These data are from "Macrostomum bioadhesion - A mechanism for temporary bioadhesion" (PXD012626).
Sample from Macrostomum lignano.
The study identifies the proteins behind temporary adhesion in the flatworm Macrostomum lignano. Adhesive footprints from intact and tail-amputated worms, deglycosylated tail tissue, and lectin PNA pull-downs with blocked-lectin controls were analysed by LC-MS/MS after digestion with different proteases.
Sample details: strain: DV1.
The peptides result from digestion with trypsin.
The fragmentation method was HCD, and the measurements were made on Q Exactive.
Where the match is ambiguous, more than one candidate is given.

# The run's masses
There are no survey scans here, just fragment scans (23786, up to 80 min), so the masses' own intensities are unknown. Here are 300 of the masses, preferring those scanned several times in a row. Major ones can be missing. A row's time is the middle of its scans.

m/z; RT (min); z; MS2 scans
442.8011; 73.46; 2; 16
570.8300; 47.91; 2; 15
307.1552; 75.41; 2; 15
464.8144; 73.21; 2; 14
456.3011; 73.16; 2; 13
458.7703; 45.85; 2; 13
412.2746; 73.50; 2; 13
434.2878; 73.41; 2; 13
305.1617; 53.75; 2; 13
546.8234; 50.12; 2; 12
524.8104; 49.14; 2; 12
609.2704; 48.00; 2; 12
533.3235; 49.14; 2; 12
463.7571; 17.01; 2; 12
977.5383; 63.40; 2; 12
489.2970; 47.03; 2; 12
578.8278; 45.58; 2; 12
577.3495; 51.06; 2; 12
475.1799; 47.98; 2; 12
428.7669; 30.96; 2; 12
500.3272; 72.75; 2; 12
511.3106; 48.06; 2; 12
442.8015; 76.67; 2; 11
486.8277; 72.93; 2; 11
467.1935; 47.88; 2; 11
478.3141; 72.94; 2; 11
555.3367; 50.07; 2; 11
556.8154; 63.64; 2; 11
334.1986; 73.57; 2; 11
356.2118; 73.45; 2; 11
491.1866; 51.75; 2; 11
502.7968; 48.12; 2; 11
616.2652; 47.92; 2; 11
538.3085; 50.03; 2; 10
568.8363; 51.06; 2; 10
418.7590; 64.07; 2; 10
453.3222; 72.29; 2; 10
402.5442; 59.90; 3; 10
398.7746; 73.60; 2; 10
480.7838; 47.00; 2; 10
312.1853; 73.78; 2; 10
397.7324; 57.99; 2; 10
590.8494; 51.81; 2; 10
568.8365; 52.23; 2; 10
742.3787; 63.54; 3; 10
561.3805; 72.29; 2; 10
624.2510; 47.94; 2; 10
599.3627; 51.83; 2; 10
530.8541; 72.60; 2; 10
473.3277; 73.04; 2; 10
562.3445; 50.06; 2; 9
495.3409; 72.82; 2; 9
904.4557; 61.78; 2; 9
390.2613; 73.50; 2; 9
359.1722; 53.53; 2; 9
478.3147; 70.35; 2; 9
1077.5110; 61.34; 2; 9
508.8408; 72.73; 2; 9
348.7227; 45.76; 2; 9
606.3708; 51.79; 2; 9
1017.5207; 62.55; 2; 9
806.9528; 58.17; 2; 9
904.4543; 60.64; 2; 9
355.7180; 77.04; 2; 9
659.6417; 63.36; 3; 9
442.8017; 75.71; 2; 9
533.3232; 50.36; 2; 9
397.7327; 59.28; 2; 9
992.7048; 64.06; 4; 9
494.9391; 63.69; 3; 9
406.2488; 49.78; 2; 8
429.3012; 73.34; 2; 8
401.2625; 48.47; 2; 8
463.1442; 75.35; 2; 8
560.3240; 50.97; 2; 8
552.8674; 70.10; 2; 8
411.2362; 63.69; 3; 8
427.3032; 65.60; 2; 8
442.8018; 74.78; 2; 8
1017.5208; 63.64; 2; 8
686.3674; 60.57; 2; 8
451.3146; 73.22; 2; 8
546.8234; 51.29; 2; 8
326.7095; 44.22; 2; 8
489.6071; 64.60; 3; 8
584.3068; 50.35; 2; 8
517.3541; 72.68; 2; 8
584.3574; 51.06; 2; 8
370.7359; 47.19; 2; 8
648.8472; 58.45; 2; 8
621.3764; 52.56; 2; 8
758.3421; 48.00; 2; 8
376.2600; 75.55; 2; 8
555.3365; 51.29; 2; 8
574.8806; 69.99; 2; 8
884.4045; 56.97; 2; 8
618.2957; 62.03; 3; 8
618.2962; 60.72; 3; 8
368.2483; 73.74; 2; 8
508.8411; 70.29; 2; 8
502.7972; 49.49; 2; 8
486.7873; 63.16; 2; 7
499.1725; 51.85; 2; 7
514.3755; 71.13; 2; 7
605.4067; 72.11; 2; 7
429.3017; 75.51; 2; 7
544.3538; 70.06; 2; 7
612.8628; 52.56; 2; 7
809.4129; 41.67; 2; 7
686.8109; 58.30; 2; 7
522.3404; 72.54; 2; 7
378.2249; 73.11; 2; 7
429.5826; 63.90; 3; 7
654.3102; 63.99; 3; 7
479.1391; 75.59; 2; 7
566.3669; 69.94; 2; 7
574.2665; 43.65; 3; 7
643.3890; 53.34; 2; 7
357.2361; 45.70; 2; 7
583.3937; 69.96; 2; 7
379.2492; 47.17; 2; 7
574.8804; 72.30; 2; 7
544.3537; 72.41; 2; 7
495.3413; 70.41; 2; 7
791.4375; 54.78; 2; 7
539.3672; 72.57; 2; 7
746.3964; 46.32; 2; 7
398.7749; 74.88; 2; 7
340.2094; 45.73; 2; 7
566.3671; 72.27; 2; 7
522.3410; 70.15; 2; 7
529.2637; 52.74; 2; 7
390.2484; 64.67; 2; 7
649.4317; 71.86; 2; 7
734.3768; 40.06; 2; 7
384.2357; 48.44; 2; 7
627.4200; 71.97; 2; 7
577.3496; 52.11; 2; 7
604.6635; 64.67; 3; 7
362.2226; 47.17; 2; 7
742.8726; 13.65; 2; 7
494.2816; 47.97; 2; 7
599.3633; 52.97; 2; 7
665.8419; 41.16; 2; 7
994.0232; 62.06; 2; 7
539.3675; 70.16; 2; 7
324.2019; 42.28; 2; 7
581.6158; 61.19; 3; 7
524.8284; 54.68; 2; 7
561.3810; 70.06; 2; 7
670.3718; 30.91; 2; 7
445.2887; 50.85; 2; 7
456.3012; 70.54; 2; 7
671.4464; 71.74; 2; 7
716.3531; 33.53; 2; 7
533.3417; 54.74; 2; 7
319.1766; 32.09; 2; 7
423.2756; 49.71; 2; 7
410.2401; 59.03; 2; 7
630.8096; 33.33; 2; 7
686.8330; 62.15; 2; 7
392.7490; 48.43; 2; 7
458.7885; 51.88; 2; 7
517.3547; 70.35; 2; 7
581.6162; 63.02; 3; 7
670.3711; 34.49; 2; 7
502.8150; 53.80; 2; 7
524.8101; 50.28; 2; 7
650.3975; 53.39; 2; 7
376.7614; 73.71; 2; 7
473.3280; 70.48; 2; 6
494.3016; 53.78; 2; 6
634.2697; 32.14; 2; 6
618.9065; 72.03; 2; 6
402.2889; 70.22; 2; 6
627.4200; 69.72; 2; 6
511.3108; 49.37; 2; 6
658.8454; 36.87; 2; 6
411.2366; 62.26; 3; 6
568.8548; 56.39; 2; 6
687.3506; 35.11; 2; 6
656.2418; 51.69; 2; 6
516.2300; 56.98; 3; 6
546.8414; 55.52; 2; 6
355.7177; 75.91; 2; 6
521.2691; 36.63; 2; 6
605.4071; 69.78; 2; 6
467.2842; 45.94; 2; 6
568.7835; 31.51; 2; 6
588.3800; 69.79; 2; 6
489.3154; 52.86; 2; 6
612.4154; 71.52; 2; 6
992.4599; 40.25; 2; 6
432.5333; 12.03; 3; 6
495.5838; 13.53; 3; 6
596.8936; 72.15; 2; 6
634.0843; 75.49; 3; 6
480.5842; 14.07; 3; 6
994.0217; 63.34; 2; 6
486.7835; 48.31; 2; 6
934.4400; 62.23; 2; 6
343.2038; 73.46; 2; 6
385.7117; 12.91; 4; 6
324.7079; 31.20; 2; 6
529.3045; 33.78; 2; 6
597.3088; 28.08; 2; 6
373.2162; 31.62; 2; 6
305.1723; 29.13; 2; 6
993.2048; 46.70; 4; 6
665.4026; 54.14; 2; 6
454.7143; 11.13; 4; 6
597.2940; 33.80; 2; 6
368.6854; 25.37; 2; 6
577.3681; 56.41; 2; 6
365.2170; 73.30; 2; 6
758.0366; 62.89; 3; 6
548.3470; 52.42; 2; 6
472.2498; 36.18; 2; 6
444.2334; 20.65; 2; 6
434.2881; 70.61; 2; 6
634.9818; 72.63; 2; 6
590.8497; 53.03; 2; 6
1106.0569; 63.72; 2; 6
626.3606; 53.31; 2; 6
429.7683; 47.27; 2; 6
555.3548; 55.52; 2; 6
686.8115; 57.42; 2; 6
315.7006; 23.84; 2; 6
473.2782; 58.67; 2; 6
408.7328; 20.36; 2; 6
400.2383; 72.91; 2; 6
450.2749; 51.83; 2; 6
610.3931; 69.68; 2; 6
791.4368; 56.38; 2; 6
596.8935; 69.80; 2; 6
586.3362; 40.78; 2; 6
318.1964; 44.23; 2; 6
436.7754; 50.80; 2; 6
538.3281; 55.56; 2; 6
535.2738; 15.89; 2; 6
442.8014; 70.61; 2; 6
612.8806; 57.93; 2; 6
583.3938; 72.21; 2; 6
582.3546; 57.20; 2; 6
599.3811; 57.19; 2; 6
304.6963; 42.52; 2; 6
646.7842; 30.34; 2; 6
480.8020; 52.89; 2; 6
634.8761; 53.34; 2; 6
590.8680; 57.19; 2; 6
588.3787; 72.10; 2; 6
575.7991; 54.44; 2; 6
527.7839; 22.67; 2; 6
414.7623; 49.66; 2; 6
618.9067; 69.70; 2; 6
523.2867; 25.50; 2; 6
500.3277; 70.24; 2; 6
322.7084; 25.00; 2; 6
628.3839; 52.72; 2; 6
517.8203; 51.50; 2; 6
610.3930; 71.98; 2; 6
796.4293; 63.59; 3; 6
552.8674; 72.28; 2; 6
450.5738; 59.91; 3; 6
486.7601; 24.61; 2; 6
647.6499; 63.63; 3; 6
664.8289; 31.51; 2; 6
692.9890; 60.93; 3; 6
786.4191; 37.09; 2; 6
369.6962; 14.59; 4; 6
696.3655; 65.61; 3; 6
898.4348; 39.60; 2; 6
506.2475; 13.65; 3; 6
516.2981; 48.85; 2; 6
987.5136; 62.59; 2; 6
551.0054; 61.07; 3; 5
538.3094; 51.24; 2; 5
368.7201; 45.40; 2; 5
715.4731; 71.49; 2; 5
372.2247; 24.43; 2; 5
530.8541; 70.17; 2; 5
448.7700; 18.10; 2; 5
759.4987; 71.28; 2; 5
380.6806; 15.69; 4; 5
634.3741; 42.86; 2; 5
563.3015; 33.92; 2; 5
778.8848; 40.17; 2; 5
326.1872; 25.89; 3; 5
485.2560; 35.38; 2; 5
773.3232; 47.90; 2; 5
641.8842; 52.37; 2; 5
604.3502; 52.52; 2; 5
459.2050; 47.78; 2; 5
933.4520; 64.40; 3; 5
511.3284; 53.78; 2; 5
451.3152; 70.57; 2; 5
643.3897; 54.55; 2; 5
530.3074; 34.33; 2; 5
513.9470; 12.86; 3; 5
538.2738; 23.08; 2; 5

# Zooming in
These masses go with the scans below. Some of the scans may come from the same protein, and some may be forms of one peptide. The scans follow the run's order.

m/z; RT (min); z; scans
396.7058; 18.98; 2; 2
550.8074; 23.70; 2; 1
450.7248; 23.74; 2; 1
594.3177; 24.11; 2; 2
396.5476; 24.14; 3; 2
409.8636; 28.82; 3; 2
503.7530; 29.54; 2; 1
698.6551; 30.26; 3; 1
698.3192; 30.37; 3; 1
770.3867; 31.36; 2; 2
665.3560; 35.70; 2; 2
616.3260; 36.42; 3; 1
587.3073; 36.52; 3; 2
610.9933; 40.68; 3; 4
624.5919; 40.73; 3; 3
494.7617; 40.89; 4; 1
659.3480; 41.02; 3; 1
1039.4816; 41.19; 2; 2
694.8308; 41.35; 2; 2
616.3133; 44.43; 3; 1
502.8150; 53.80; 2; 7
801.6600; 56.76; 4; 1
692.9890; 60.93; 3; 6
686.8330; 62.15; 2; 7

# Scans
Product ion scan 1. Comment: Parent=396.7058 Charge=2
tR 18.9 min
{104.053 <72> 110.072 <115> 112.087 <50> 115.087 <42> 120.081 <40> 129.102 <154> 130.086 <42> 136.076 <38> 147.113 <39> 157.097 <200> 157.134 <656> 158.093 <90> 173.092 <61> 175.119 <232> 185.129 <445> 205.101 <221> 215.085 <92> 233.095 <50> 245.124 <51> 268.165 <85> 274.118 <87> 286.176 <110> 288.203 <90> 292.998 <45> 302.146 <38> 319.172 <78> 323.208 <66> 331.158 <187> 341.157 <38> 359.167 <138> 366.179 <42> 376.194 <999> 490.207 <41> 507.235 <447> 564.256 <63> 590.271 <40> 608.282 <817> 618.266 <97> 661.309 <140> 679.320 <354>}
Candidate peptides: {"LATMGGSR": "99%"}
Annotated peaks: y1 = 175.119 | y3 = 319.172 | y4 = 376.194 | y5 = 507.235 | y6 = 608.282 | y7 = 679.320 | b2 = 185.129 | b3 = 286.176 | y1-NH3 = 158.093 | y2-NH3 = 245.124 | y3-NH3 = 302.146 | y4-NH3 = 359.167 | y5-NH3 = 490.207 | y6-H2O = 590.271 | y7-H2O = 661.309 | y7-H2O^2 = 331.158 | b3-H2O = 268.165 | a2 = 157.134 | int(AT) = 173.092 | int(TM-CO) = 205.101 | int(TM-H2O) = 215.085 | int(TM) = 233.095 | immonium M = 104.053 | immonium R-NH3 = 112.087

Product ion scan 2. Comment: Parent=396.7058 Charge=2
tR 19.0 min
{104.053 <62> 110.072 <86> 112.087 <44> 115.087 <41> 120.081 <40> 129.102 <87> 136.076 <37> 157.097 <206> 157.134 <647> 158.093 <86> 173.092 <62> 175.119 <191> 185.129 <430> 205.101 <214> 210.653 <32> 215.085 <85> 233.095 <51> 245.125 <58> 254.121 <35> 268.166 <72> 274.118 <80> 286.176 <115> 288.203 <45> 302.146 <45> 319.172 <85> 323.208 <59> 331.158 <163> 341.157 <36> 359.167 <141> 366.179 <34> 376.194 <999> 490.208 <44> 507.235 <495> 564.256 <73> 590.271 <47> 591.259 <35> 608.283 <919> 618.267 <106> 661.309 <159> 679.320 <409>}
The same precursor as scan 1 and at about the same time. Shared peaks include scan 1's b2, b3, y1, y3, y4, y5, y6 and y7.
Candidate peptides: {"LATMGGSR": "99%"}
Annotated peaks: y1 = 175.119 | y3 = 319.172 | y4 = 376.194 | y5 = 507.235 | y5^2 = 254.121 | y6 = 608.283 | y7 = 679.320 | b2 = 185.129 | b3 = 286.176 | y1-NH3 = 158.093 | y2-NH3 = 245.125 | y3-NH3 = 302.146 | y4-NH3 = 359.167 | y5-NH3 = 490.208 | y6-H2O = 590.271 | y6-NH3 = 591.259 | y7-H2O = 661.309 | y7-H2O^2 = 331.158 | b3-H2O = 268.166 | a2 = 157.134 | int(AT) = 173.092 | int(TM-CO) = 205.101 | int(TM-H2O) = 215.085 | int(TM) = 233.095 | immonium M = 104.053 | immonium R-NH3 = 112.087

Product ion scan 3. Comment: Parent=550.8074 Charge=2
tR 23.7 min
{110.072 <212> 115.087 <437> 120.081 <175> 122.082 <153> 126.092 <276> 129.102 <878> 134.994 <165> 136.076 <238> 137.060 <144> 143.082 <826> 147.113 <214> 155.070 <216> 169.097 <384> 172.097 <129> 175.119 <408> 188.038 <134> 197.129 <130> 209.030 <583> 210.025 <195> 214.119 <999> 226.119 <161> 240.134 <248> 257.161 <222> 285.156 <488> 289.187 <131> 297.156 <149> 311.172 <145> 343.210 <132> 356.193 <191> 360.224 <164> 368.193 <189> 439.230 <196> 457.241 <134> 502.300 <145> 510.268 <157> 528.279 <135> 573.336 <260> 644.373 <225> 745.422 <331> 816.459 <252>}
Candidate peptides: {"AAAAATAAAAAAAK": "99%"}
Annotated peaks: y1 = 147.113 | y3 = 289.187 | y4 = 360.224 | y6 = 502.300 | y7 = 573.336 | y8 = 644.373 | y9 = 745.422 | y10 = 816.459 | b2 = 143.082 | b3 = 214.119 | b4 = 285.156 | b5 = 356.193 | b6 = 457.241 | b7 = 528.279 | y1-H2O = 129.102 | b6-H2O = 439.230 | b7-H2O = 510.268 | a2 = 115.087 | a4 = 257.161

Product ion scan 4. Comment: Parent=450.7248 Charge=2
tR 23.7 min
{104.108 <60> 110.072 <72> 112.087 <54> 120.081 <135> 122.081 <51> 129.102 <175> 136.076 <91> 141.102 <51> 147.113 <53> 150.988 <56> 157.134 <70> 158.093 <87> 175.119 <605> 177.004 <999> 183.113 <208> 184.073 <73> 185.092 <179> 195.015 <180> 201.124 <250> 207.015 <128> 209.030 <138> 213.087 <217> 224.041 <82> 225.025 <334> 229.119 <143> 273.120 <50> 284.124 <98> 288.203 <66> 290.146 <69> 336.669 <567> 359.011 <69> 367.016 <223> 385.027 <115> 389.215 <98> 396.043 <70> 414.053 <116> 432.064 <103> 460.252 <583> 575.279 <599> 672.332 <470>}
Candidate peptides: {"LDPDAVDR": "99%"}
Annotated peaks: y1 = 175.119 | y2 = 290.146 | y3 = 389.215 | y4 = 460.252 | y5 = 575.279 | y6 = 672.332 | y6^2 = 336.669 | b2 = 229.119 | y1-NH3 = 158.093 | y2-NH3 = 273.120 | a2 = 201.124 | int(DP-CO) = 185.092 | int(DP) = 213.087 | int(PDA) = 284.124 | immonium R-NH3 = 112.087

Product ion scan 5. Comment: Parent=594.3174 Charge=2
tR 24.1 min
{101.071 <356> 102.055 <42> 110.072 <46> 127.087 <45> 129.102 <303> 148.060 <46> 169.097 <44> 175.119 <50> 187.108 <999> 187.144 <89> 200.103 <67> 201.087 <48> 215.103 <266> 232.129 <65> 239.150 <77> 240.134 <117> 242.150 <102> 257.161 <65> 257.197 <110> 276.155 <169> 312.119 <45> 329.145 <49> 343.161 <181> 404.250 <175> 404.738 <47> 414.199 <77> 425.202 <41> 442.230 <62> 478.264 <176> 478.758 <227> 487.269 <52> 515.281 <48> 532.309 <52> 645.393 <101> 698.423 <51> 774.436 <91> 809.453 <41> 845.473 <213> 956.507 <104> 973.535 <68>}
Candidate peptides: {"DVQAELQKKE": "99%"}
Annotated peaks: y1 = 148.060 | y2 = 276.155 | y3 = 404.250 | y4 = 532.309 | y5 = 645.393 | y6 = 774.436 | y7 = 845.473 | y8 = 973.535 | y8^2 = 487.269 | b2 = 215.103 | b3 = 343.161 | b4 = 414.199 | y4-NH3 = 515.281 | y8-NH3 = 956.507 | y8-H2O^2 = 478.264 | y8-NH3^2 = 478.758 | a2 = 187.108 | int(QA) = 200.103 | int(AE) = 201.087 | int(LQ) = 242.150 | int(QK) = 257.161 | int(KK) = 257.197 | int(QAE) = 329.145 | int(QAEL) = 442.230 | immonium Q = 101.071 | immonium E = 102.055

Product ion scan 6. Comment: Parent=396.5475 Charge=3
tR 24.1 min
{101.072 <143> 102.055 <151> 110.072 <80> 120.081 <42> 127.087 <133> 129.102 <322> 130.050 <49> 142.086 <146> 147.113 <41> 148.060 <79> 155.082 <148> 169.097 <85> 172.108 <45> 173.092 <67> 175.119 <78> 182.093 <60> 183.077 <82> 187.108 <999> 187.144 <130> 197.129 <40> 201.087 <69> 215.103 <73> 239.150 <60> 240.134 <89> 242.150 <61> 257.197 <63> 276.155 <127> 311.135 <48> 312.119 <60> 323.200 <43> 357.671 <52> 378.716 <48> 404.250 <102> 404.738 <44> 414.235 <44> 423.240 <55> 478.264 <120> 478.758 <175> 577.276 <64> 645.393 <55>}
The same neutral mass as scan 5, in a different charge state and at about the same time. The peaks in common include scan 5's b2, y1, y2, y3 and y5.
Candidate peptides: {"DVQAELQKKE": "99%"}
Annotated peaks: y1 = 148.060 | y2 = 276.155 | y3 = 404.250 | y5 = 645.393 | y5^2 = 323.200 | y7^2 = 423.240 | b2 = 215.103 | y1-H2O = 130.050 | y6-H2O^2 = 378.716 | y7-H2O^2 = 414.235 | y8-H2O^2 = 478.264 | y8-NH3^2 = 478.758 | a2 = 187.108 | int(AE-CO) = 173.092 | int(AE-H2O) = 183.077 | int(AE) = 201.087 | int(LQ) = 242.150 | int(KK) = 257.197 | immonium Q = 101.072 | immonium E = 102.055

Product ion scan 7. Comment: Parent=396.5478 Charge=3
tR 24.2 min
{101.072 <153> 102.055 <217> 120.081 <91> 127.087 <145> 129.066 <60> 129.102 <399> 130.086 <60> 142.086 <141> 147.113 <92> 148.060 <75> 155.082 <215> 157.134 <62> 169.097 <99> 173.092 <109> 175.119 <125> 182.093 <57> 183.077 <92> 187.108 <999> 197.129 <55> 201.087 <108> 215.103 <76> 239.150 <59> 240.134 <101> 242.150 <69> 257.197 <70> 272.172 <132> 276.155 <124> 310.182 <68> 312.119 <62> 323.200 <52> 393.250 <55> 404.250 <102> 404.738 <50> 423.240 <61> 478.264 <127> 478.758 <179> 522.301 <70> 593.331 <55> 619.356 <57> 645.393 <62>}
The same precursor as scan 6 and at about the same time. Shared peaks include scan 6's b2, y1, y2, y3, y5, y5^2 and y7^2.
Candidate peptides: {"DVQAELQKKE": "99%"}
Annotated peaks: y1 = 148.060 | y2 = 276.155 | y3 = 404.250 | y5 = 645.393 | y5^2 = 323.200 | y7^2 = 423.240 | b2 = 215.103 | y8-H2O^2 = 478.264 | y8-NH3^2 = 478.758 | a2 = 187.108 | immonium Q = 101.072 | immonium E = 102.055

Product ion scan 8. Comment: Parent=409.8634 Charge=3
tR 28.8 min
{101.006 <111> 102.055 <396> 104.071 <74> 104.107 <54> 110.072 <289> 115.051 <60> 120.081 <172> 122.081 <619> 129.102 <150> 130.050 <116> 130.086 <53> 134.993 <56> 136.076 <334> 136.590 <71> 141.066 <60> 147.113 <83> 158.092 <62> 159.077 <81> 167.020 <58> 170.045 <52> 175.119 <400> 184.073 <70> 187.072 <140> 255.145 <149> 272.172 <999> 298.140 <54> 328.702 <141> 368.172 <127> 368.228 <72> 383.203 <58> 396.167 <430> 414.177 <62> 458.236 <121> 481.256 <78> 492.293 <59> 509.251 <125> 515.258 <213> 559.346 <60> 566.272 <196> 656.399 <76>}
Candidate peptides: {"EFHLGEGGEPR": "99%"}
Annotated peaks: y1 = 175.119 | y2 = 272.172 | y2^2 = 136.590 | y4 = 458.236 | y5 = 515.258 | b3 = 414.177 | y1-NH3 = 158.092 | y2-NH3 = 255.145 | y3-H2O = 383.203 | b3-H2O = 396.167 | b4-H2O = 509.251 | b5-H2O = 566.272 | a1 = 102.055 | int(GG) = 115.051 | int(GE-CO) = 159.077 | int(GE) = 187.072 | immonium H = 110.072 | immonium F = 120.081

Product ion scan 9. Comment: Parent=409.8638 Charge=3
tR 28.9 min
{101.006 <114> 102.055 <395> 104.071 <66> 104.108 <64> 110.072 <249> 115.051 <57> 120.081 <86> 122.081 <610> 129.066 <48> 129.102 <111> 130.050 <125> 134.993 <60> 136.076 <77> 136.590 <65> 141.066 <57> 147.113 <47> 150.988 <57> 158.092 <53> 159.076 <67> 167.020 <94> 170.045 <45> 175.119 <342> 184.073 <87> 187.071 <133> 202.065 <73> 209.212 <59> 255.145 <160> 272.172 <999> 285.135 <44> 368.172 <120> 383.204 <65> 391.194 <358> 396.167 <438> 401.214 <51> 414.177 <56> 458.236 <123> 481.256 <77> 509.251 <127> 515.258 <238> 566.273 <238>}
The same precursor as scan 8 and at about the same time. The peaks in common include that scan's b3, y1, y2, y2^2, y4 and y5.
Candidate peptides: {"EFHLGEGGEPR": "99%"}
Annotated peaks: y1 = 175.119 | y2 = 272.172 | y2^2 = 136.590 | y3 = 401.214 | y4 = 458.236 | y5 = 515.258 | b3 = 414.177 | y1-NH3 = 158.092 | y2-NH3 = 255.145 | y3-H2O = 383.204 | b3-H2O = 396.167 | b4-H2O = 509.251 | b5-H2O = 566.273 | a1 = 102.055 | int(GG) = 115.051 | int(GE-CO) = 159.076 | int(GE) = 187.071 | int(FH) = 285.135 | immonium H = 110.072 | immonium F = 120.081

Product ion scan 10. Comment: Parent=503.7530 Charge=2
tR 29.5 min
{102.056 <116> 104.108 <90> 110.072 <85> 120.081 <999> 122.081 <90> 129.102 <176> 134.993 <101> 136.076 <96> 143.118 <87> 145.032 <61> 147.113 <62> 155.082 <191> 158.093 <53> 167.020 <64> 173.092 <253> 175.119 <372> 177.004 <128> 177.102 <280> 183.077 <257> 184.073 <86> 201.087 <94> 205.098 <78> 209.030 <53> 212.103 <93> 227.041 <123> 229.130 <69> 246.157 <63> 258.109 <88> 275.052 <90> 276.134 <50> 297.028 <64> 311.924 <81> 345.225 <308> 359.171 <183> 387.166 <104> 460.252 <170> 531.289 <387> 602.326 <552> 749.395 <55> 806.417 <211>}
Candidate peptides: {"EAGFAADVAR": "99%"}
Annotated peaks: y1 = 175.119 | y2 = 246.157 | y3 = 345.225 | y4 = 460.252 | y5 = 531.289 | y6 = 602.326 | y7 = 749.395 | y8 = 806.417 | b2 = 201.087 | b3 = 258.109 | y1-NH3 = 158.093 | y2-NH3 = 229.130 | b2-H2O = 183.077 | b4-H2O = 387.166 | a1 = 102.056 | a2 = 173.092 | int(GF-CO) = 177.102 | int(GF) = 205.098 | int(AGF) = 276.134 | immonium F = 120.081

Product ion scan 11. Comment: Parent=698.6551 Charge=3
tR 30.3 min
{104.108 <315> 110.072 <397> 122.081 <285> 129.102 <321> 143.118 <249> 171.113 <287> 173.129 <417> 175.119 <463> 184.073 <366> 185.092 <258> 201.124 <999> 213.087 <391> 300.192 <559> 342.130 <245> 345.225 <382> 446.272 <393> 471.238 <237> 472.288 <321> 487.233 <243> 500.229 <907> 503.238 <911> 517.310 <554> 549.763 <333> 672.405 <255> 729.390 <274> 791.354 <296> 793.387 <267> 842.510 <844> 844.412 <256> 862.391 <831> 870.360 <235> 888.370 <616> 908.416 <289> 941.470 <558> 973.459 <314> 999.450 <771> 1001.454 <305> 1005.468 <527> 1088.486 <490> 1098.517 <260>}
Candidate peptides: {"LDEDRDGSISPDEM[+15.9949]ASALR via the M+1 peak": "90%"}
Annotated peaks: y1 = 175.119 | y4 = 446.272 | y5 = 517.310 | y7 = 793.387 | y8 = 908.416 | y9 = 1005.468 | y9^2 = 503.238 | b8 = 888.370 | b9 = 1001.454 | b10 = 1088.486 | y7-CH4SO = 729.390 | y8-CH4SO = 844.412 | y9-CH4SO = 941.470 | y9-CH4SO^2 = 471.238 | b8-H2O = 870.360 | a2 = 201.124 | a9 = 973.459 | int(PDE) = 342.130

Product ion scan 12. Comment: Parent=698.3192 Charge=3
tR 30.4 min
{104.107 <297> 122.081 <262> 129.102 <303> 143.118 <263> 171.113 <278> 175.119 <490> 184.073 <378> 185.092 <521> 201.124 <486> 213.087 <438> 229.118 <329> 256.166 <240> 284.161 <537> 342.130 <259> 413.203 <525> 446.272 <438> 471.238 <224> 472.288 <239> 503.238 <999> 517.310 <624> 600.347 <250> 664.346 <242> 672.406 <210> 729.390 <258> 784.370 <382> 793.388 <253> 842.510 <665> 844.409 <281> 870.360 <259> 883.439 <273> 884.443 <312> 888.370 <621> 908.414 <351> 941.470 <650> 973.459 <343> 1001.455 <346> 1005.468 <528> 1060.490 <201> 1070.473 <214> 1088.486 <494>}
Candidate peptides: {"LDEDRDGSISPDEM[+15.9949]ASALR": "99%"}
Annotated peaks: y1 = 175.119 | y4 = 446.272 | y5 = 517.310 | y6 = 664.346 | y7 = 793.388 | y8 = 908.414 | y9 = 1005.468 | y9^2 = 503.238 | b2 = 229.118 | b8 = 888.370 | b9 = 1001.455 | b10 = 1088.486 | y6-CH4SO = 600.347 | y7-CH4SO = 729.390 | y9-CH4SO = 941.470 | y9-CH4SO^2 = 471.238 | b8-H2O = 870.360 | b10-H2O = 1070.473 | a2 = 201.124 | a9 = 973.459 | a10 = 1060.490 | int(SP) = 185.092 | int(PD) = 213.087 | int(PDE) = 342.130 | int(ISPD) = 413.203

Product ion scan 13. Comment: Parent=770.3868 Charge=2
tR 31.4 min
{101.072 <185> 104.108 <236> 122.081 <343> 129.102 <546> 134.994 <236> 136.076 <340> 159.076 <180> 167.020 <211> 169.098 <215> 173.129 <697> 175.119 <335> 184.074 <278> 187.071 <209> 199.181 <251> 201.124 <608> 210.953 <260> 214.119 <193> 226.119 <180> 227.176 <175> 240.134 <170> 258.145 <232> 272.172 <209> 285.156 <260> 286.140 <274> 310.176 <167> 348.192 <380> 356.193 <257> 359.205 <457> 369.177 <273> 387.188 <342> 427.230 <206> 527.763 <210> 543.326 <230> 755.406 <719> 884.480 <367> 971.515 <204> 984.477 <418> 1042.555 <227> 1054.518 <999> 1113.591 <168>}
Candidate peptides: {"TVGEVPSDPDTAVPR": "99%"}
Annotated peaks: y1 = 175.119 | y2 = 272.172 | y5 = 543.326 | y7 = 755.406 | y10 = 1054.518 | y10^2 = 527.763 | b2 = 201.124 | b3 = 258.145 | b4 = 387.188 | b3-H2O = 240.134 | b4-H2O = 369.177 | a2 = 173.129 | int(GE-CO) = 159.076 | int(GE) = 187.071 | int(VGE) = 286.140

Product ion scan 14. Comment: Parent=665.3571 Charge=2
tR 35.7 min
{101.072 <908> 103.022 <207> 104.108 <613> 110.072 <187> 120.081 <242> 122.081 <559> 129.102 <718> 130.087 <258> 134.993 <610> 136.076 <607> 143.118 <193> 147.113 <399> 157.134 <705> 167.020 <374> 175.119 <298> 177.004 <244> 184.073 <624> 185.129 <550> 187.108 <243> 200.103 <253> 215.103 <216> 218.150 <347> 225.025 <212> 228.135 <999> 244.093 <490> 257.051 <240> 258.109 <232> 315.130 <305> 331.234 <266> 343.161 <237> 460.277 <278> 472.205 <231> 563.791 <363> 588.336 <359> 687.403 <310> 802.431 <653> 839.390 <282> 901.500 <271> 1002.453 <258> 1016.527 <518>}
Candidate peptides: {"LAQDVDVQELAK via the M+1 peak": "99%"}
Annotated peaks: y1 = 147.113 | y2 = 218.150 | y3 = 331.234 | y4 = 460.277 | y5 = 588.336 | y6 = 687.403 | y7 = 802.431 | y8 = 901.500 | y9 = 1016.527 | b2 = 185.129 | y1-H2O = 129.102 | y1-NH3 = 130.087 | y10-H2O^2 = 563.791 | a2 = 157.134 | int(AQD) = 315.130 | int(QDV) = 343.161 | int(DVQE) = 472.205 | immonium Q = 101.072

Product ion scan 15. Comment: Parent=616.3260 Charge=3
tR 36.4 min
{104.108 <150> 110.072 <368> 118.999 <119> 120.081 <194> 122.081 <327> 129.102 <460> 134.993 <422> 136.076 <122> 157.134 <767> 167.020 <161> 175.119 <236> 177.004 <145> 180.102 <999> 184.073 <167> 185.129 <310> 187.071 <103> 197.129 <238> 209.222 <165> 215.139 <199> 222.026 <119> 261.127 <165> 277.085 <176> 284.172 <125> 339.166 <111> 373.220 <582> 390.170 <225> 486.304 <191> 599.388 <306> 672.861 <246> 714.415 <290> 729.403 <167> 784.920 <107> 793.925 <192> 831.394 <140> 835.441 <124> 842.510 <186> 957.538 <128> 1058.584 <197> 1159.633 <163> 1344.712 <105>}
Candidate peptides: {"IM[+15.9949]EINATTDKDLLPTR": "99%"}
Annotated peaks: y1 = 175.119 | y3 = 373.220 | y4 = 486.304 | y5 = 599.388 | y6 = 714.415 | y7 = 842.510 | y8 = 957.538 | y9 = 1058.584 | y10 = 1159.633 | y12 = 1344.712 | y12^2 = 672.861 | y13^2 = 729.403 | y14^2 = 793.925 | b2 = 261.127 | b3 = 390.170 | y14-H2O^2 = 784.920 | b2-CH4SO = 197.129

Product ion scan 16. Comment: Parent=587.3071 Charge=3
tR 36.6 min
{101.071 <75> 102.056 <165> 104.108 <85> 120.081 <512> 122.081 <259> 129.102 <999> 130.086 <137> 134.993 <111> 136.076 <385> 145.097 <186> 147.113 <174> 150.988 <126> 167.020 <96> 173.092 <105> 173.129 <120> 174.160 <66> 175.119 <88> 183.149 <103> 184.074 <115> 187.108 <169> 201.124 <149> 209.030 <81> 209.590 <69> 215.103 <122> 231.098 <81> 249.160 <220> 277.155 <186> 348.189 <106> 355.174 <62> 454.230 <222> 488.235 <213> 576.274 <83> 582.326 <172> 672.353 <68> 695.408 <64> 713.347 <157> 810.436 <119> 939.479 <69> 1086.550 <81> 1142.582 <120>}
Candidate peptides: {"KVDVTEFEDIKSGYK via the M+2 peak": "99%"}
Annotated peaks: y1 = 147.113 | y4 = 454.230 | y5 = 582.326 | y6 = 695.408 | y7 = 810.436 | y8 = 939.479 | y9 = 1086.550 | b6 = 672.353 | y1-H2O = 129.102 | y1-NH3 = 130.086 | immonium E = 102.056 | immonium F = 120.081 | immonium Y = 136.076

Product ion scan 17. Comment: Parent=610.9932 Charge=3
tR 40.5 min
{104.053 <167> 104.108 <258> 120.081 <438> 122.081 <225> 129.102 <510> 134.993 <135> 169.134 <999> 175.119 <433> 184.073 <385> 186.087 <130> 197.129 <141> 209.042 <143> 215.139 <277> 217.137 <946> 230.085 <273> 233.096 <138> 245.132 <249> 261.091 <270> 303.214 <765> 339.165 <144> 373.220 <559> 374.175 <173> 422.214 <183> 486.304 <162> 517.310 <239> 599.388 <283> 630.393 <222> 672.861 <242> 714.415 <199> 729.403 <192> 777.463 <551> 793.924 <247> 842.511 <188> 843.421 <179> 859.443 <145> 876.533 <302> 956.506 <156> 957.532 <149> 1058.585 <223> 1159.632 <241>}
Against scan 15, this peptide measures about 16.00 Da lighter. Recurring here: that scan's y6, y7, y8, y9, y10, y12^2, y13^2 and y14^2. Moved by the same mass: scan 15's b2 to 245.132, b3 to 374.175.
Candidate peptides: {"IMEINATTDKDLLPTR": "99%"}
Annotated peaks: y1 = 175.119 | y3 = 373.220 | y4 = 486.304 | y5 = 599.388 | y6 = 714.415 | y7 = 842.511 | y8 = 957.532 | y9 = 1058.585 | y10 = 1159.632 | y12^2 = 672.861 | y13^2 = 729.403 | y14^2 = 793.924 | y15^2 = 859.443 | b2 = 245.132 | b3 = 374.175 | a2 = 217.137 | int(NA) = 186.087 | int(ME-CO) = 233.096 | int(ME) = 261.091 | immonium M = 104.053

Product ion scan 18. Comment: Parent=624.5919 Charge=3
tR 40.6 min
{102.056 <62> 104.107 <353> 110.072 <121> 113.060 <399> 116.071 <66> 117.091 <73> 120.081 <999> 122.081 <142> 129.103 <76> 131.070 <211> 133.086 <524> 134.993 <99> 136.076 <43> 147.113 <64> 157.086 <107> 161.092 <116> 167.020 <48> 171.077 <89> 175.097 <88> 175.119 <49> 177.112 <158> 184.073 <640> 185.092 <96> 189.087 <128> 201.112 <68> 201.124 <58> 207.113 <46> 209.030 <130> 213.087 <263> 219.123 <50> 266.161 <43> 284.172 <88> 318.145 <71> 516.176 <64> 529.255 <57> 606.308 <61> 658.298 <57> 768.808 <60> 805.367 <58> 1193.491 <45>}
Candidate peptides: {"TSFPDMGDSEFENMHK": "99%"}
Annotated peaks: y1 = 147.113 | y2 = 284.172 | y4 = 529.255 | y5 = 658.298 | y6 = 805.367 | y10 = 1193.491 | y13^2 = 768.808 | b2 = 189.087 | y1-H2O = 129.103 | y2-H2O = 266.161 | b2-H2O = 171.077 | b3-H2O = 318.145 | a2 = 161.092 | int(PDMGD) = 516.176 | immonium E = 102.056 | immonium H = 110.072 | immonium F = 120.081

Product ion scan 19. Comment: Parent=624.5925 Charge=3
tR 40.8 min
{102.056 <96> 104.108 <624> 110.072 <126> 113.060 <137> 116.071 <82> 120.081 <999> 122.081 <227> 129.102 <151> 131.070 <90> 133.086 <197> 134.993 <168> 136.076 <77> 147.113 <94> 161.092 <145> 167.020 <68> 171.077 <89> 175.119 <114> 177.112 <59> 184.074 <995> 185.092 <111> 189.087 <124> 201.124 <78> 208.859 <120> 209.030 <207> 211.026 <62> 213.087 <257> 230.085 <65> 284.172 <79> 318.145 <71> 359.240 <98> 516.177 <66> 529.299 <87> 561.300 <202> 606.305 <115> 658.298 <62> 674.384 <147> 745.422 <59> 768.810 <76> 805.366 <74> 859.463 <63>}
Same precursor as scan 18 and at about the same time. Recurring here: scan 18's b2, y1, y2, y5, y6 and y13^2.
Candidate peptides: {"TSFPDMGDSEFENMHK": "90%"}
Annotated peaks: y1 = 147.113 | y2 = 284.172 | y5 = 658.298 | y6 = 805.366 | y13^2 = 768.810 | b2 = 189.087 | y1-H2O = 129.102 | b2-H2O = 171.077 | b3-H2O = 318.145 | a2 = 161.092 | int(PDMGD) = 516.177 | immonium E = 102.056 | immonium H = 110.072 | immonium F = 120.081

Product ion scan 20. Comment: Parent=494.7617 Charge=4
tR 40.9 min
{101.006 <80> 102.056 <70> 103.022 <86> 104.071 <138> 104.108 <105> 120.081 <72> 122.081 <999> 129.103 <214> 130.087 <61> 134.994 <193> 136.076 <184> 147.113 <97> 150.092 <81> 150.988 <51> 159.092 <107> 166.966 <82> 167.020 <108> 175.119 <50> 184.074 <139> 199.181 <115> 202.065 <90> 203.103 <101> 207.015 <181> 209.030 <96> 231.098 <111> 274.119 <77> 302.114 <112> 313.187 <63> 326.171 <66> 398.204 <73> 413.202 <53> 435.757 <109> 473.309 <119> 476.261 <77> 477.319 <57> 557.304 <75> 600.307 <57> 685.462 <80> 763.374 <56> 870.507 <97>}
Candidate peptides: {"TEISPIDWYPGKDPTKK via the M+1 peak": "90%"}
Annotated peaks: y1 = 147.113 | y4 = 473.309 | y8 = 870.507 | y8^2 = 435.757 | b2 = 231.098 | y1-H2O = 129.103 | y1-NH3 = 130.087 | b3-H2O = 326.171 | b4-H2O = 413.202 | a2 = 203.103 | int(PGKD) = 398.204 | immonium E = 102.056 | immonium Y = 136.076 | immonium W = 159.092

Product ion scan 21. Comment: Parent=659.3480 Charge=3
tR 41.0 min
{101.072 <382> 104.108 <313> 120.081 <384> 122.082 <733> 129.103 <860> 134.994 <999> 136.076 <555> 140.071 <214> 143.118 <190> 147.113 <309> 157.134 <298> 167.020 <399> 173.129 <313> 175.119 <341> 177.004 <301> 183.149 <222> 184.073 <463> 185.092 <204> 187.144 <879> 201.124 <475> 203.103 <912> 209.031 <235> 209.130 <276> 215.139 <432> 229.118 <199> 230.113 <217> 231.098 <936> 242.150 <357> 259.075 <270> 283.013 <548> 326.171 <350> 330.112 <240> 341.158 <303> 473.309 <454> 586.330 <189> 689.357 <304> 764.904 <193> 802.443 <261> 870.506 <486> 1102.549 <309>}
Candidate peptides: {"TEISPIDWYPGKDPTKK via the M+1 peak": "80%"}
Annotated peaks: y1 = 147.113 | y4 = 473.309 | y8 = 870.506 | b2 = 231.098 | y1-H2O = 129.103 | b3-H2O = 326.171 | a2 = 203.103 | immonium Y = 136.076

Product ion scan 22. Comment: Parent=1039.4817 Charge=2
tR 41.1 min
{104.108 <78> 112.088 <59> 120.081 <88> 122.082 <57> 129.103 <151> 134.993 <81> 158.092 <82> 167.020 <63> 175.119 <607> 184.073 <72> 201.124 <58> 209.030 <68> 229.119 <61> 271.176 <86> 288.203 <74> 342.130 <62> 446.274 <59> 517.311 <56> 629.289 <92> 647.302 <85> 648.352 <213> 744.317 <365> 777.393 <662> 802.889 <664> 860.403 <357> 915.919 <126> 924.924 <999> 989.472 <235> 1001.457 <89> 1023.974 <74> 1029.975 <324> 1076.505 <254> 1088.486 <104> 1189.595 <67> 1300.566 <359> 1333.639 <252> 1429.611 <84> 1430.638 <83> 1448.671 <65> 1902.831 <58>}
Candidate peptides: {"LDEDRDGSISPDEMASALR via the M+1 peak": "99%"}
Annotated peaks: y1 = 175.119 | y2 = 288.203 | y4 = 446.274 | y5 = 517.311 | y6 = 648.352 | y7 = 777.393 | y9 = 989.472 | y10 = 1076.505 | y11 = 1189.595 | y13 = 1333.639 | y14 = 1448.671 | y15^2 = 802.889 | y16^2 = 860.403 | y17^2 = 924.924 | b2 = 229.119 | b5 = 629.289 | b6 = 744.317 | b9 = 1001.457 | b10 = 1088.486 | b12 = 1300.566 | b13 = 1429.611 | b18 = 1902.831 | y1-NH3 = 158.092 | y2-NH3 = 271.176 | y17-H2O^2 = 915.919 | a2 = 201.124 | precursor-H2O^2 = 1029.975 | int(PDE) = 342.130 | immonium R-NH3 = 112.088

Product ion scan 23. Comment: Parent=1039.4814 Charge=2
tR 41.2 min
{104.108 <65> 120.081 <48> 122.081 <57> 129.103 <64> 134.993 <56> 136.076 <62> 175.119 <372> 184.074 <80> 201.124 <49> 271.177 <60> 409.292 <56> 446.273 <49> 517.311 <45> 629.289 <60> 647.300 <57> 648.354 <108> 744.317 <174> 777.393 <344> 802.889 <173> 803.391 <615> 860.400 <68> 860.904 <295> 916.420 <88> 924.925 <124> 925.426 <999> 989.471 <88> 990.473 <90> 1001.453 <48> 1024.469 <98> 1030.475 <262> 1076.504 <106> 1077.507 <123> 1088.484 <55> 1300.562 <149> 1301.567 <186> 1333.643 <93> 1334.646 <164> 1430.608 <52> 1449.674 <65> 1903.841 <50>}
Candidate peptides: {"LDEDRDGSISPDEMASALR via the M+1 peak": "99%"}
Annotated peaks: y1 = 175.119 | y4 = 446.273 | y5 = 517.311 | y6 = 648.354 | y7 = 777.393 | y9 = 989.471 | y10 = 1076.504 | y13 = 1333.643 | y15^2 = 802.889 | y16^2 = 860.400 | y17^2 = 924.925 | b5 = 629.289 | b6 = 744.317 | b9 = 1001.453 | b10 = 1088.484 | b12 = 1300.562 | y2-NH3 = 271.177 | a2 = 201.124 | precursor-NH3^2 = 1030.475 | y15^2 iso1 = 803.391 | y16^2 iso1 = 860.904 | y17^2 iso1 = 925.426 | y9 iso1 = 990.473 | y10 iso1 = 1077.507 | b12 iso1 = 1301.567 | y13 iso1 = 1334.646

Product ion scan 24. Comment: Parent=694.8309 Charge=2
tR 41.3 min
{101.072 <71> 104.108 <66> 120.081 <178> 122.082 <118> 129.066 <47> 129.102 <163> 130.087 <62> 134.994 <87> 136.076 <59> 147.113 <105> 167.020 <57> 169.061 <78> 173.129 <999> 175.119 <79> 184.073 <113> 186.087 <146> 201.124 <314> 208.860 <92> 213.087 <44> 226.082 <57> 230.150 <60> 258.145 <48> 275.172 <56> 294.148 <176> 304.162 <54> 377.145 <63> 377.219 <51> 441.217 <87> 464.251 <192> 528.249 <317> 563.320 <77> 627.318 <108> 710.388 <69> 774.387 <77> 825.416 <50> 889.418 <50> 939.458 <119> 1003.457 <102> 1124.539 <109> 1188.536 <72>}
Candidate peptides: {"SLGQNDFVSFM[+15.9949]K": "99%"}
Annotated peaks: y1 = 147.113 | y2 = 294.148 | y3 = 441.217 | y4 = 528.249 | y5 = 627.318 | y6 = 774.387 | y7 = 889.418 | y8 = 1003.457 | y10 = 1188.536 | b2 = 201.124 | b3 = 258.145 | y1-H2O = 129.102 | y1-NH3 = 130.087 | y3-CH4SO = 377.219 | y4-CH4SO = 464.251 | y5-CH4SO = 563.320 | y6-CH4SO = 710.388 | y7-CH4SO = 825.416 | y8-CH4SO = 939.458 | y10-CH4SO = 1124.539 | a2 = 173.129 | a3 = 230.150 | int(GQ) = 186.087 | int(NDF) = 377.145 | immonium Q = 101.072 | immonium F = 120.081

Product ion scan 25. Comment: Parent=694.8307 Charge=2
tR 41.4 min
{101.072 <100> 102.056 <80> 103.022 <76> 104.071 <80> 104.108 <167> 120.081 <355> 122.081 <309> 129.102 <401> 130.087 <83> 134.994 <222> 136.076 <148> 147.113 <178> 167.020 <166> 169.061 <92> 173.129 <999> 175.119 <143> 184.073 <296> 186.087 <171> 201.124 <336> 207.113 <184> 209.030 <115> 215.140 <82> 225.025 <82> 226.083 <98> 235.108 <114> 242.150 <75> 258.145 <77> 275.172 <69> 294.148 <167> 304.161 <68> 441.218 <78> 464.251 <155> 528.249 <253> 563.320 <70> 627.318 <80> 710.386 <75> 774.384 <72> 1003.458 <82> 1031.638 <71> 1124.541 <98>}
Same precursor as scan 24 and at about the same time. Recurring here: scan 24's b3, y1, y2, y3, y4, y5, y6 and y8.
Candidate peptides: {"SLGQNDFVSFM[+15.9949]K": "99%"}
Annotated peaks: y1 = 147.113 | y2 = 294.148 | y3 = 441.218 | y4 = 528.249 | y5 = 627.318 | y6 = 774.384 | y8 = 1003.458 | b2 = 201.124 | b3 = 258.145 | y1-H2O = 129.102 | y1-NH3 = 130.087 | y4-CH4SO = 464.251 | y5-CH4SO = 563.320 | y6-CH4SO = 710.386 | y10-CH4SO = 1124.541 | a2 = 173.129 | int(GQ) = 186.087 | int(SF-CO) = 207.113 | int(SF) = 235.108 | immonium Q = 101.072 | immonium F = 120.081

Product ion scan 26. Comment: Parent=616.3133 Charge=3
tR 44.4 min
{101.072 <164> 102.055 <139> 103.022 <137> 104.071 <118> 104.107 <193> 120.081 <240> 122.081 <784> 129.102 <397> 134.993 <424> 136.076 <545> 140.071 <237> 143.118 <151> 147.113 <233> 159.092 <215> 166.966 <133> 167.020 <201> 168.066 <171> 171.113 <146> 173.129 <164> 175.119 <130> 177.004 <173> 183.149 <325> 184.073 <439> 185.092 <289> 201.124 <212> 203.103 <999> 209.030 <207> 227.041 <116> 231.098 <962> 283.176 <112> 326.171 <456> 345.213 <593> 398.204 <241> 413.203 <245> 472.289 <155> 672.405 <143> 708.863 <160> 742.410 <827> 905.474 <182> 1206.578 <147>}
Candidate peptides: {"TEISPIDWYPGKDPTK": "90%"}
Annotated peaks: y1 = 147.113 | y3 = 345.213 | y7 = 742.410 | y8 = 905.474 | y10 = 1206.578 | y12^2 = 708.863 | b2 = 231.098 | y1-H2O = 129.102 | b3-H2O = 326.171 | b4-H2O = 413.203 | a2 = 203.103 | int(IS-CO) = 173.129 | int(SP) = 185.092 | int(IS) = 201.124 | int(PGK) = 283.176 | int(PGKD) = 398.204 | immonium E = 102.055 | immonium Y = 136.076 | immonium W = 159.092

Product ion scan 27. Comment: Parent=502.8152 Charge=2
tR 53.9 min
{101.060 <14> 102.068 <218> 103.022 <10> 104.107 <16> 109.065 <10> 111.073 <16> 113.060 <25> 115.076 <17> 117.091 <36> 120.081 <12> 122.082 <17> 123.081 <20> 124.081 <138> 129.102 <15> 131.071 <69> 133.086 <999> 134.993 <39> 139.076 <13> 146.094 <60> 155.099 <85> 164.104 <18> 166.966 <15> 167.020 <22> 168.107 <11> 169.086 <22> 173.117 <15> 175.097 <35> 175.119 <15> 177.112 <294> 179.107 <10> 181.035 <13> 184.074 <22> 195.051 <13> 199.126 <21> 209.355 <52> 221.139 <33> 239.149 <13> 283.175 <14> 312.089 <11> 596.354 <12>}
Candidate peptides: unknown

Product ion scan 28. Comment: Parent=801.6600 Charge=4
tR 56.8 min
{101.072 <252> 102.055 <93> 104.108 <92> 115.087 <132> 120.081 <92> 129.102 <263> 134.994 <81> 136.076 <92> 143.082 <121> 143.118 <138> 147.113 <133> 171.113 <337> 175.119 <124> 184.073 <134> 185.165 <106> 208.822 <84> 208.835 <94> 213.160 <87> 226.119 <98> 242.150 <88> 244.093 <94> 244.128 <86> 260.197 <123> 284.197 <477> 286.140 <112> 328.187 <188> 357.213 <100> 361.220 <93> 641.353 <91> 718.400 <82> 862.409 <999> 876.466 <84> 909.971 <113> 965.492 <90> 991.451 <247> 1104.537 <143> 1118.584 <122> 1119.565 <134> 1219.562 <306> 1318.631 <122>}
Candidate peptides: {"AAQDAVDKIDEVQTEIDKLNESASEEILK via the M+2 peak": "90%"}
Annotated peaks: y1 = 147.113 | y2 = 260.197 | y6 = 718.400 | y8 = 876.466 | y16^2 = 909.971 | b2 = 143.082 | y1-H2O = 129.102 | y17-NH3^2 = 965.492 | a2 = 115.087 | immonium Q = 101.072 | immonium E = 102.055

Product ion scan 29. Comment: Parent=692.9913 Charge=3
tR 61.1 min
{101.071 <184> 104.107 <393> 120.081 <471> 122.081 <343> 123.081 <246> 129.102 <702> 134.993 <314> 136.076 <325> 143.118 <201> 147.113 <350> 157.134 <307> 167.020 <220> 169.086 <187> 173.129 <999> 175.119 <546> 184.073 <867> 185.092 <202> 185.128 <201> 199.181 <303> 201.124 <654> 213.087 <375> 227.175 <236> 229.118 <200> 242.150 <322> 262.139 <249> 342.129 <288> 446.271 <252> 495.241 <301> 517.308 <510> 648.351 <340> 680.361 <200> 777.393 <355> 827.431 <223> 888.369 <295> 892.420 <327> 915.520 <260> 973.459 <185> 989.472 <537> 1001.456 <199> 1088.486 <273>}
Relative to scan 12, the neutral mass is about 15.98 Da lighter. Recurring here: scan 12's b2, b8, b9, b10, y1, y4 and y5. Moved by the same mass, divided by the ion's charge: scan 12's y6 to 648.351, y7 to 777.393, y8 to 892.420, y9 to 989.472, y9^2 to 495.241.
Candidate peptides: {"LDEDRDGSISPDEMASALR": "99%"}
Annotated peaks: y1 = 175.119 | y4 = 446.271 | y5 = 517.308 | y6 = 648.351 | y7 = 777.393 | y8 = 892.420 | y9 = 989.472 | y9^2 = 495.241 | b2 = 229.118 | b8 = 888.369 | b9 = 1001.456 | b10 = 1088.486 | a2 = 201.124 | a9 = 973.459 | int(PDE) = 342.129

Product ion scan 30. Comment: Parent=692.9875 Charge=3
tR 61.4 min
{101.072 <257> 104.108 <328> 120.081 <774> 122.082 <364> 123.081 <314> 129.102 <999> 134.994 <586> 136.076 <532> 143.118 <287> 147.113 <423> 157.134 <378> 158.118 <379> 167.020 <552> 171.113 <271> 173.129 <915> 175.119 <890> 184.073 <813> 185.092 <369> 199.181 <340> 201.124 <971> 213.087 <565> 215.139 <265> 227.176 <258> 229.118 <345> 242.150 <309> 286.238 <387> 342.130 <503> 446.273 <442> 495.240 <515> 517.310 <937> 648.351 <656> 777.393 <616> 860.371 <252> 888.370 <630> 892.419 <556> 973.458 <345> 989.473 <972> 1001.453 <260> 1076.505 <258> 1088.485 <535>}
The same precursor as scan 29 and at about the same time. Shared peaks include scan 29's y1, y4, y5, y6, y7, y8, y9 and y9^2.
Candidate peptides: {"LDEDRDGSISPDEMASALR": "99%"}
Annotated peaks: y1 = 175.119 | y4 = 446.273 | y5 = 517.310 | y6 = 648.351 | y7 = 777.393 | y8 = 892.419 | y9 = 989.473 | y9^2 = 495.240 | y10 = 1076.505 | b2 = 229.118 | b8 = 888.370 | b9 = 1001.453 | b10 = 1088.485 | a2 = 201.124 | a8 = 860.371 | a9 = 973.458 | int(SP) = 185.092 | int(PD) = 213.087 | int(PDE) = 342.130

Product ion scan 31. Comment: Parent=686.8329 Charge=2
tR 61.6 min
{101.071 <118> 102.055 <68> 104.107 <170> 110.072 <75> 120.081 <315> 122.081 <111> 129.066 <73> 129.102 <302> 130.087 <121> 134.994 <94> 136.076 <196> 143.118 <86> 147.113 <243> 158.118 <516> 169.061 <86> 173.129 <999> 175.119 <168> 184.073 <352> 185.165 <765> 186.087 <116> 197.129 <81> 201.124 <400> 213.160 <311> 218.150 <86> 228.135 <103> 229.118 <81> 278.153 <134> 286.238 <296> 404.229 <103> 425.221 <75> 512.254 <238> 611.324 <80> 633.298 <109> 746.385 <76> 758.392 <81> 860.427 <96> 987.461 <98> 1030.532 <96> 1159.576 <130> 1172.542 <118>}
Compared with scan 25, this peptide measures about 16.00 Da lighter. Recurring here: that scan's b2 and y1. Moved by the same mass: scan 25's y2 to 278.153, y3 to 425.221, y4 to 512.254, y5 to 611.324, y6 to 758.392.
Candidate peptides: {"SLGQNDFVSFMK": "99%"}
Annotated peaks: y1 = 147.113 | y2 = 278.153 | y3 = 425.221 | y4 = 512.254 | y5 = 611.324 | y6 = 758.392 | y8 = 987.461 | y10 = 1172.542 | b2 = 201.124 | y1-H2O = 129.102 | y1-NH3 = 130.087 | a2 = 173.129 | immonium Q = 101.071 | immonium F = 120.081
Probably co-isolated: IVEGLNLNDWAK/2 at m/z 686.37, with b2 = 213.160 | y2 = 218.150 | y3 = 404.229 | y5 = 633.298 | y6 = 746.385 | y7 = 860.427 | y9 = 1030.532 | y10 = 1159.576

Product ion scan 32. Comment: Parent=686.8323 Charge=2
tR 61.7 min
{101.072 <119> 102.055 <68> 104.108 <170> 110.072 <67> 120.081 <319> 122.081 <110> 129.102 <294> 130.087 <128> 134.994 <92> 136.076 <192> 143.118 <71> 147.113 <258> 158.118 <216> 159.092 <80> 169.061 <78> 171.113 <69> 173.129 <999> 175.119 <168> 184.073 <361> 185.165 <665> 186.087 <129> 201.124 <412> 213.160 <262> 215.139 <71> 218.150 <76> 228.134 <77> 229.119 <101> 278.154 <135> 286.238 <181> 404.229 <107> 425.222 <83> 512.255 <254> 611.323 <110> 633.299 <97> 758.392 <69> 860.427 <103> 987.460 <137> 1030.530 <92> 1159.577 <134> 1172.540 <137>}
The same precursor as scan 31 and at about the same time. Shared peaks include scan 31's y1, y2, y3, y4, y5, y6, y8 and y10.
Candidate peptides: {"SLGQNDFVSFMK": "99%"}
Annotated peaks: y1 = 147.113 | y2 = 278.154 | y3 = 425.222 | y4 = 512.255 | y5 = 611.323 | y6 = 758.392 | y8 = 987.460 | y10 = 1172.540 | b2 = 201.124 | y1-H2O = 129.102 | y1-NH3 = 130.087 | a2 = 173.129 | int(LG-CO) = 143.118 | int(LG) = 171.113 | int(GQ) = 186.087 | immonium Q = 101.072 | immonium F = 120.081
Probably co-isolated: IVEGLNLNDWAK/2 at m/z 686.37, with b2 = 213.160 | y2 = 218.150 | y3 = 404.229 | y5 = 633.299 | y7 = 860.427 | y9 = 1030.530 | y10 = 1159.577

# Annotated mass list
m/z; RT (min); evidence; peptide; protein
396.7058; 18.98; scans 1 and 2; LATMGGSR; Calmodulin (A0A1I8HMP7)
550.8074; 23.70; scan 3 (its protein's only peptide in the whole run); AAAAATAAAAAAAK; Signal recognition particle 14 kDa protein (A0A1I8FYQ8) (rests on one peptide)
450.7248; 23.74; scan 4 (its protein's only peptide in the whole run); LDPDAVDR; Vesicle-fusing ATPase (A0A267EP18) (rests on one peptide)
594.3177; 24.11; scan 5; DVQAELQKKE; a variant or close relative of Calmodulin (A0A1I8HMP7)
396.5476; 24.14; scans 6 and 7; DVQAELQKKE; a variant or close relative of Calmodulin (A0A1I8HMP7)
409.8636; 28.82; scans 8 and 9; EFHLGEGGEPR; Uncharacterized protein (A0A267GGF7)
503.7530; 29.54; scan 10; EAGFAADVAR; F-actin-capping protein subunit alpha (A0A1I8HJ05)
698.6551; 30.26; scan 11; LDEDRDGSISPDEM[+15.9949]ASALR via the M+1 peak; Calmodulin (A0A1I8HMP7)
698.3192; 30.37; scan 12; LDEDRDGSISPDEM[+15.9949]ASALR; Calmodulin (A0A1I8HMP7)
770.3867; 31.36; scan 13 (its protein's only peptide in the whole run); TVGEVPSDPDTAVPR; Peptidyl-prolyl cis-trans isomerase (A0A1I8HZ02) (rests on one peptide)
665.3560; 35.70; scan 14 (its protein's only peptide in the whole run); LAQDVDVQELAK via the M+1 peak; Vesicle-fusing ATPase (A0A267EP18) (rests on one peptide)
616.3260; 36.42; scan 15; IM[+15.9949]EINATTDKDLLPTR; Calmodulin (A0A1I8HMP7)
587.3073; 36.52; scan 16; KVDVTEFEDIKSGYK via the M+2 peak; Uncharacterized protein (A0A267GGF7)
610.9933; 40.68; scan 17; IMEINATTDKDLLPTR; Calmodulin (A0A1I8HMP7)
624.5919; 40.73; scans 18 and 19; TSFPDMGDSEFENMHK; Calmodulin (A0A1I8HMP7)
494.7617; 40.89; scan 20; TEISPIDWYPGKDPTKK via the M+1 peak; Uncharacterized protein (A0A267GGF7)
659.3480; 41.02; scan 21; TEISPIDWYPGKDPTKK via the M+1 peak (uncertain); Uncharacterized protein (A0A267GGF7), if the peptide is right
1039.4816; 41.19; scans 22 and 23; LDEDRDGSISPDEMASALR via the M+1 peak; Calmodulin (A0A1I8HMP7)
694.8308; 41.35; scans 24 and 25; SLGQNDFVSFM[+15.9949]K; Calmodulin (A0A1I8HMP7)
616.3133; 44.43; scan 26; TEISPIDWYPGKDPTK; Uncharacterized protein (A0A267GGF7)
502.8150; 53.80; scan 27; probably an ethoxylated polymer, one of a series 44.026 Da apart in neutral mass; -
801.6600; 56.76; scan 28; AAQDAVDKIDEVQTEIDKLNESASEEILK via the M+2 peak; Uncharacterized protein (A0A267GGF7)
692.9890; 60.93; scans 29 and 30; LDEDRDGSISPDEMASALR; Calmodulin (A0A1I8HMP7)
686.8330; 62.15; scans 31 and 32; SLGQNDFVSFMK; Calmodulin (A0A1I8HMP7)

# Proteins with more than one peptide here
- Scans 1, 2, 5, 6, 7, 11, 12, 15, 17, 18, 19, 22, 23, 24, 25, 29, 30, 31 and 32: 6 peptides of Calmodulin (A0A1I8HMP7) or of its close relatives.
- Scans 4 and 14: 2 peptides of Vesicle-fusing ATPase (BOX15_Mlig002163g1, A0A267EP18). These scans cover residues 424-435 and 469-476 of its 753 residues.
- Scans 8, 9, 16, 20, 26 and 28: 5 peptides of Uncharacterized protein (BOX15_Mlig010269g1, A0A267GGF7). These scans cover residues 25-53, 107-121 and 140-167 of its 259 residues. Scan 21 may belong here too.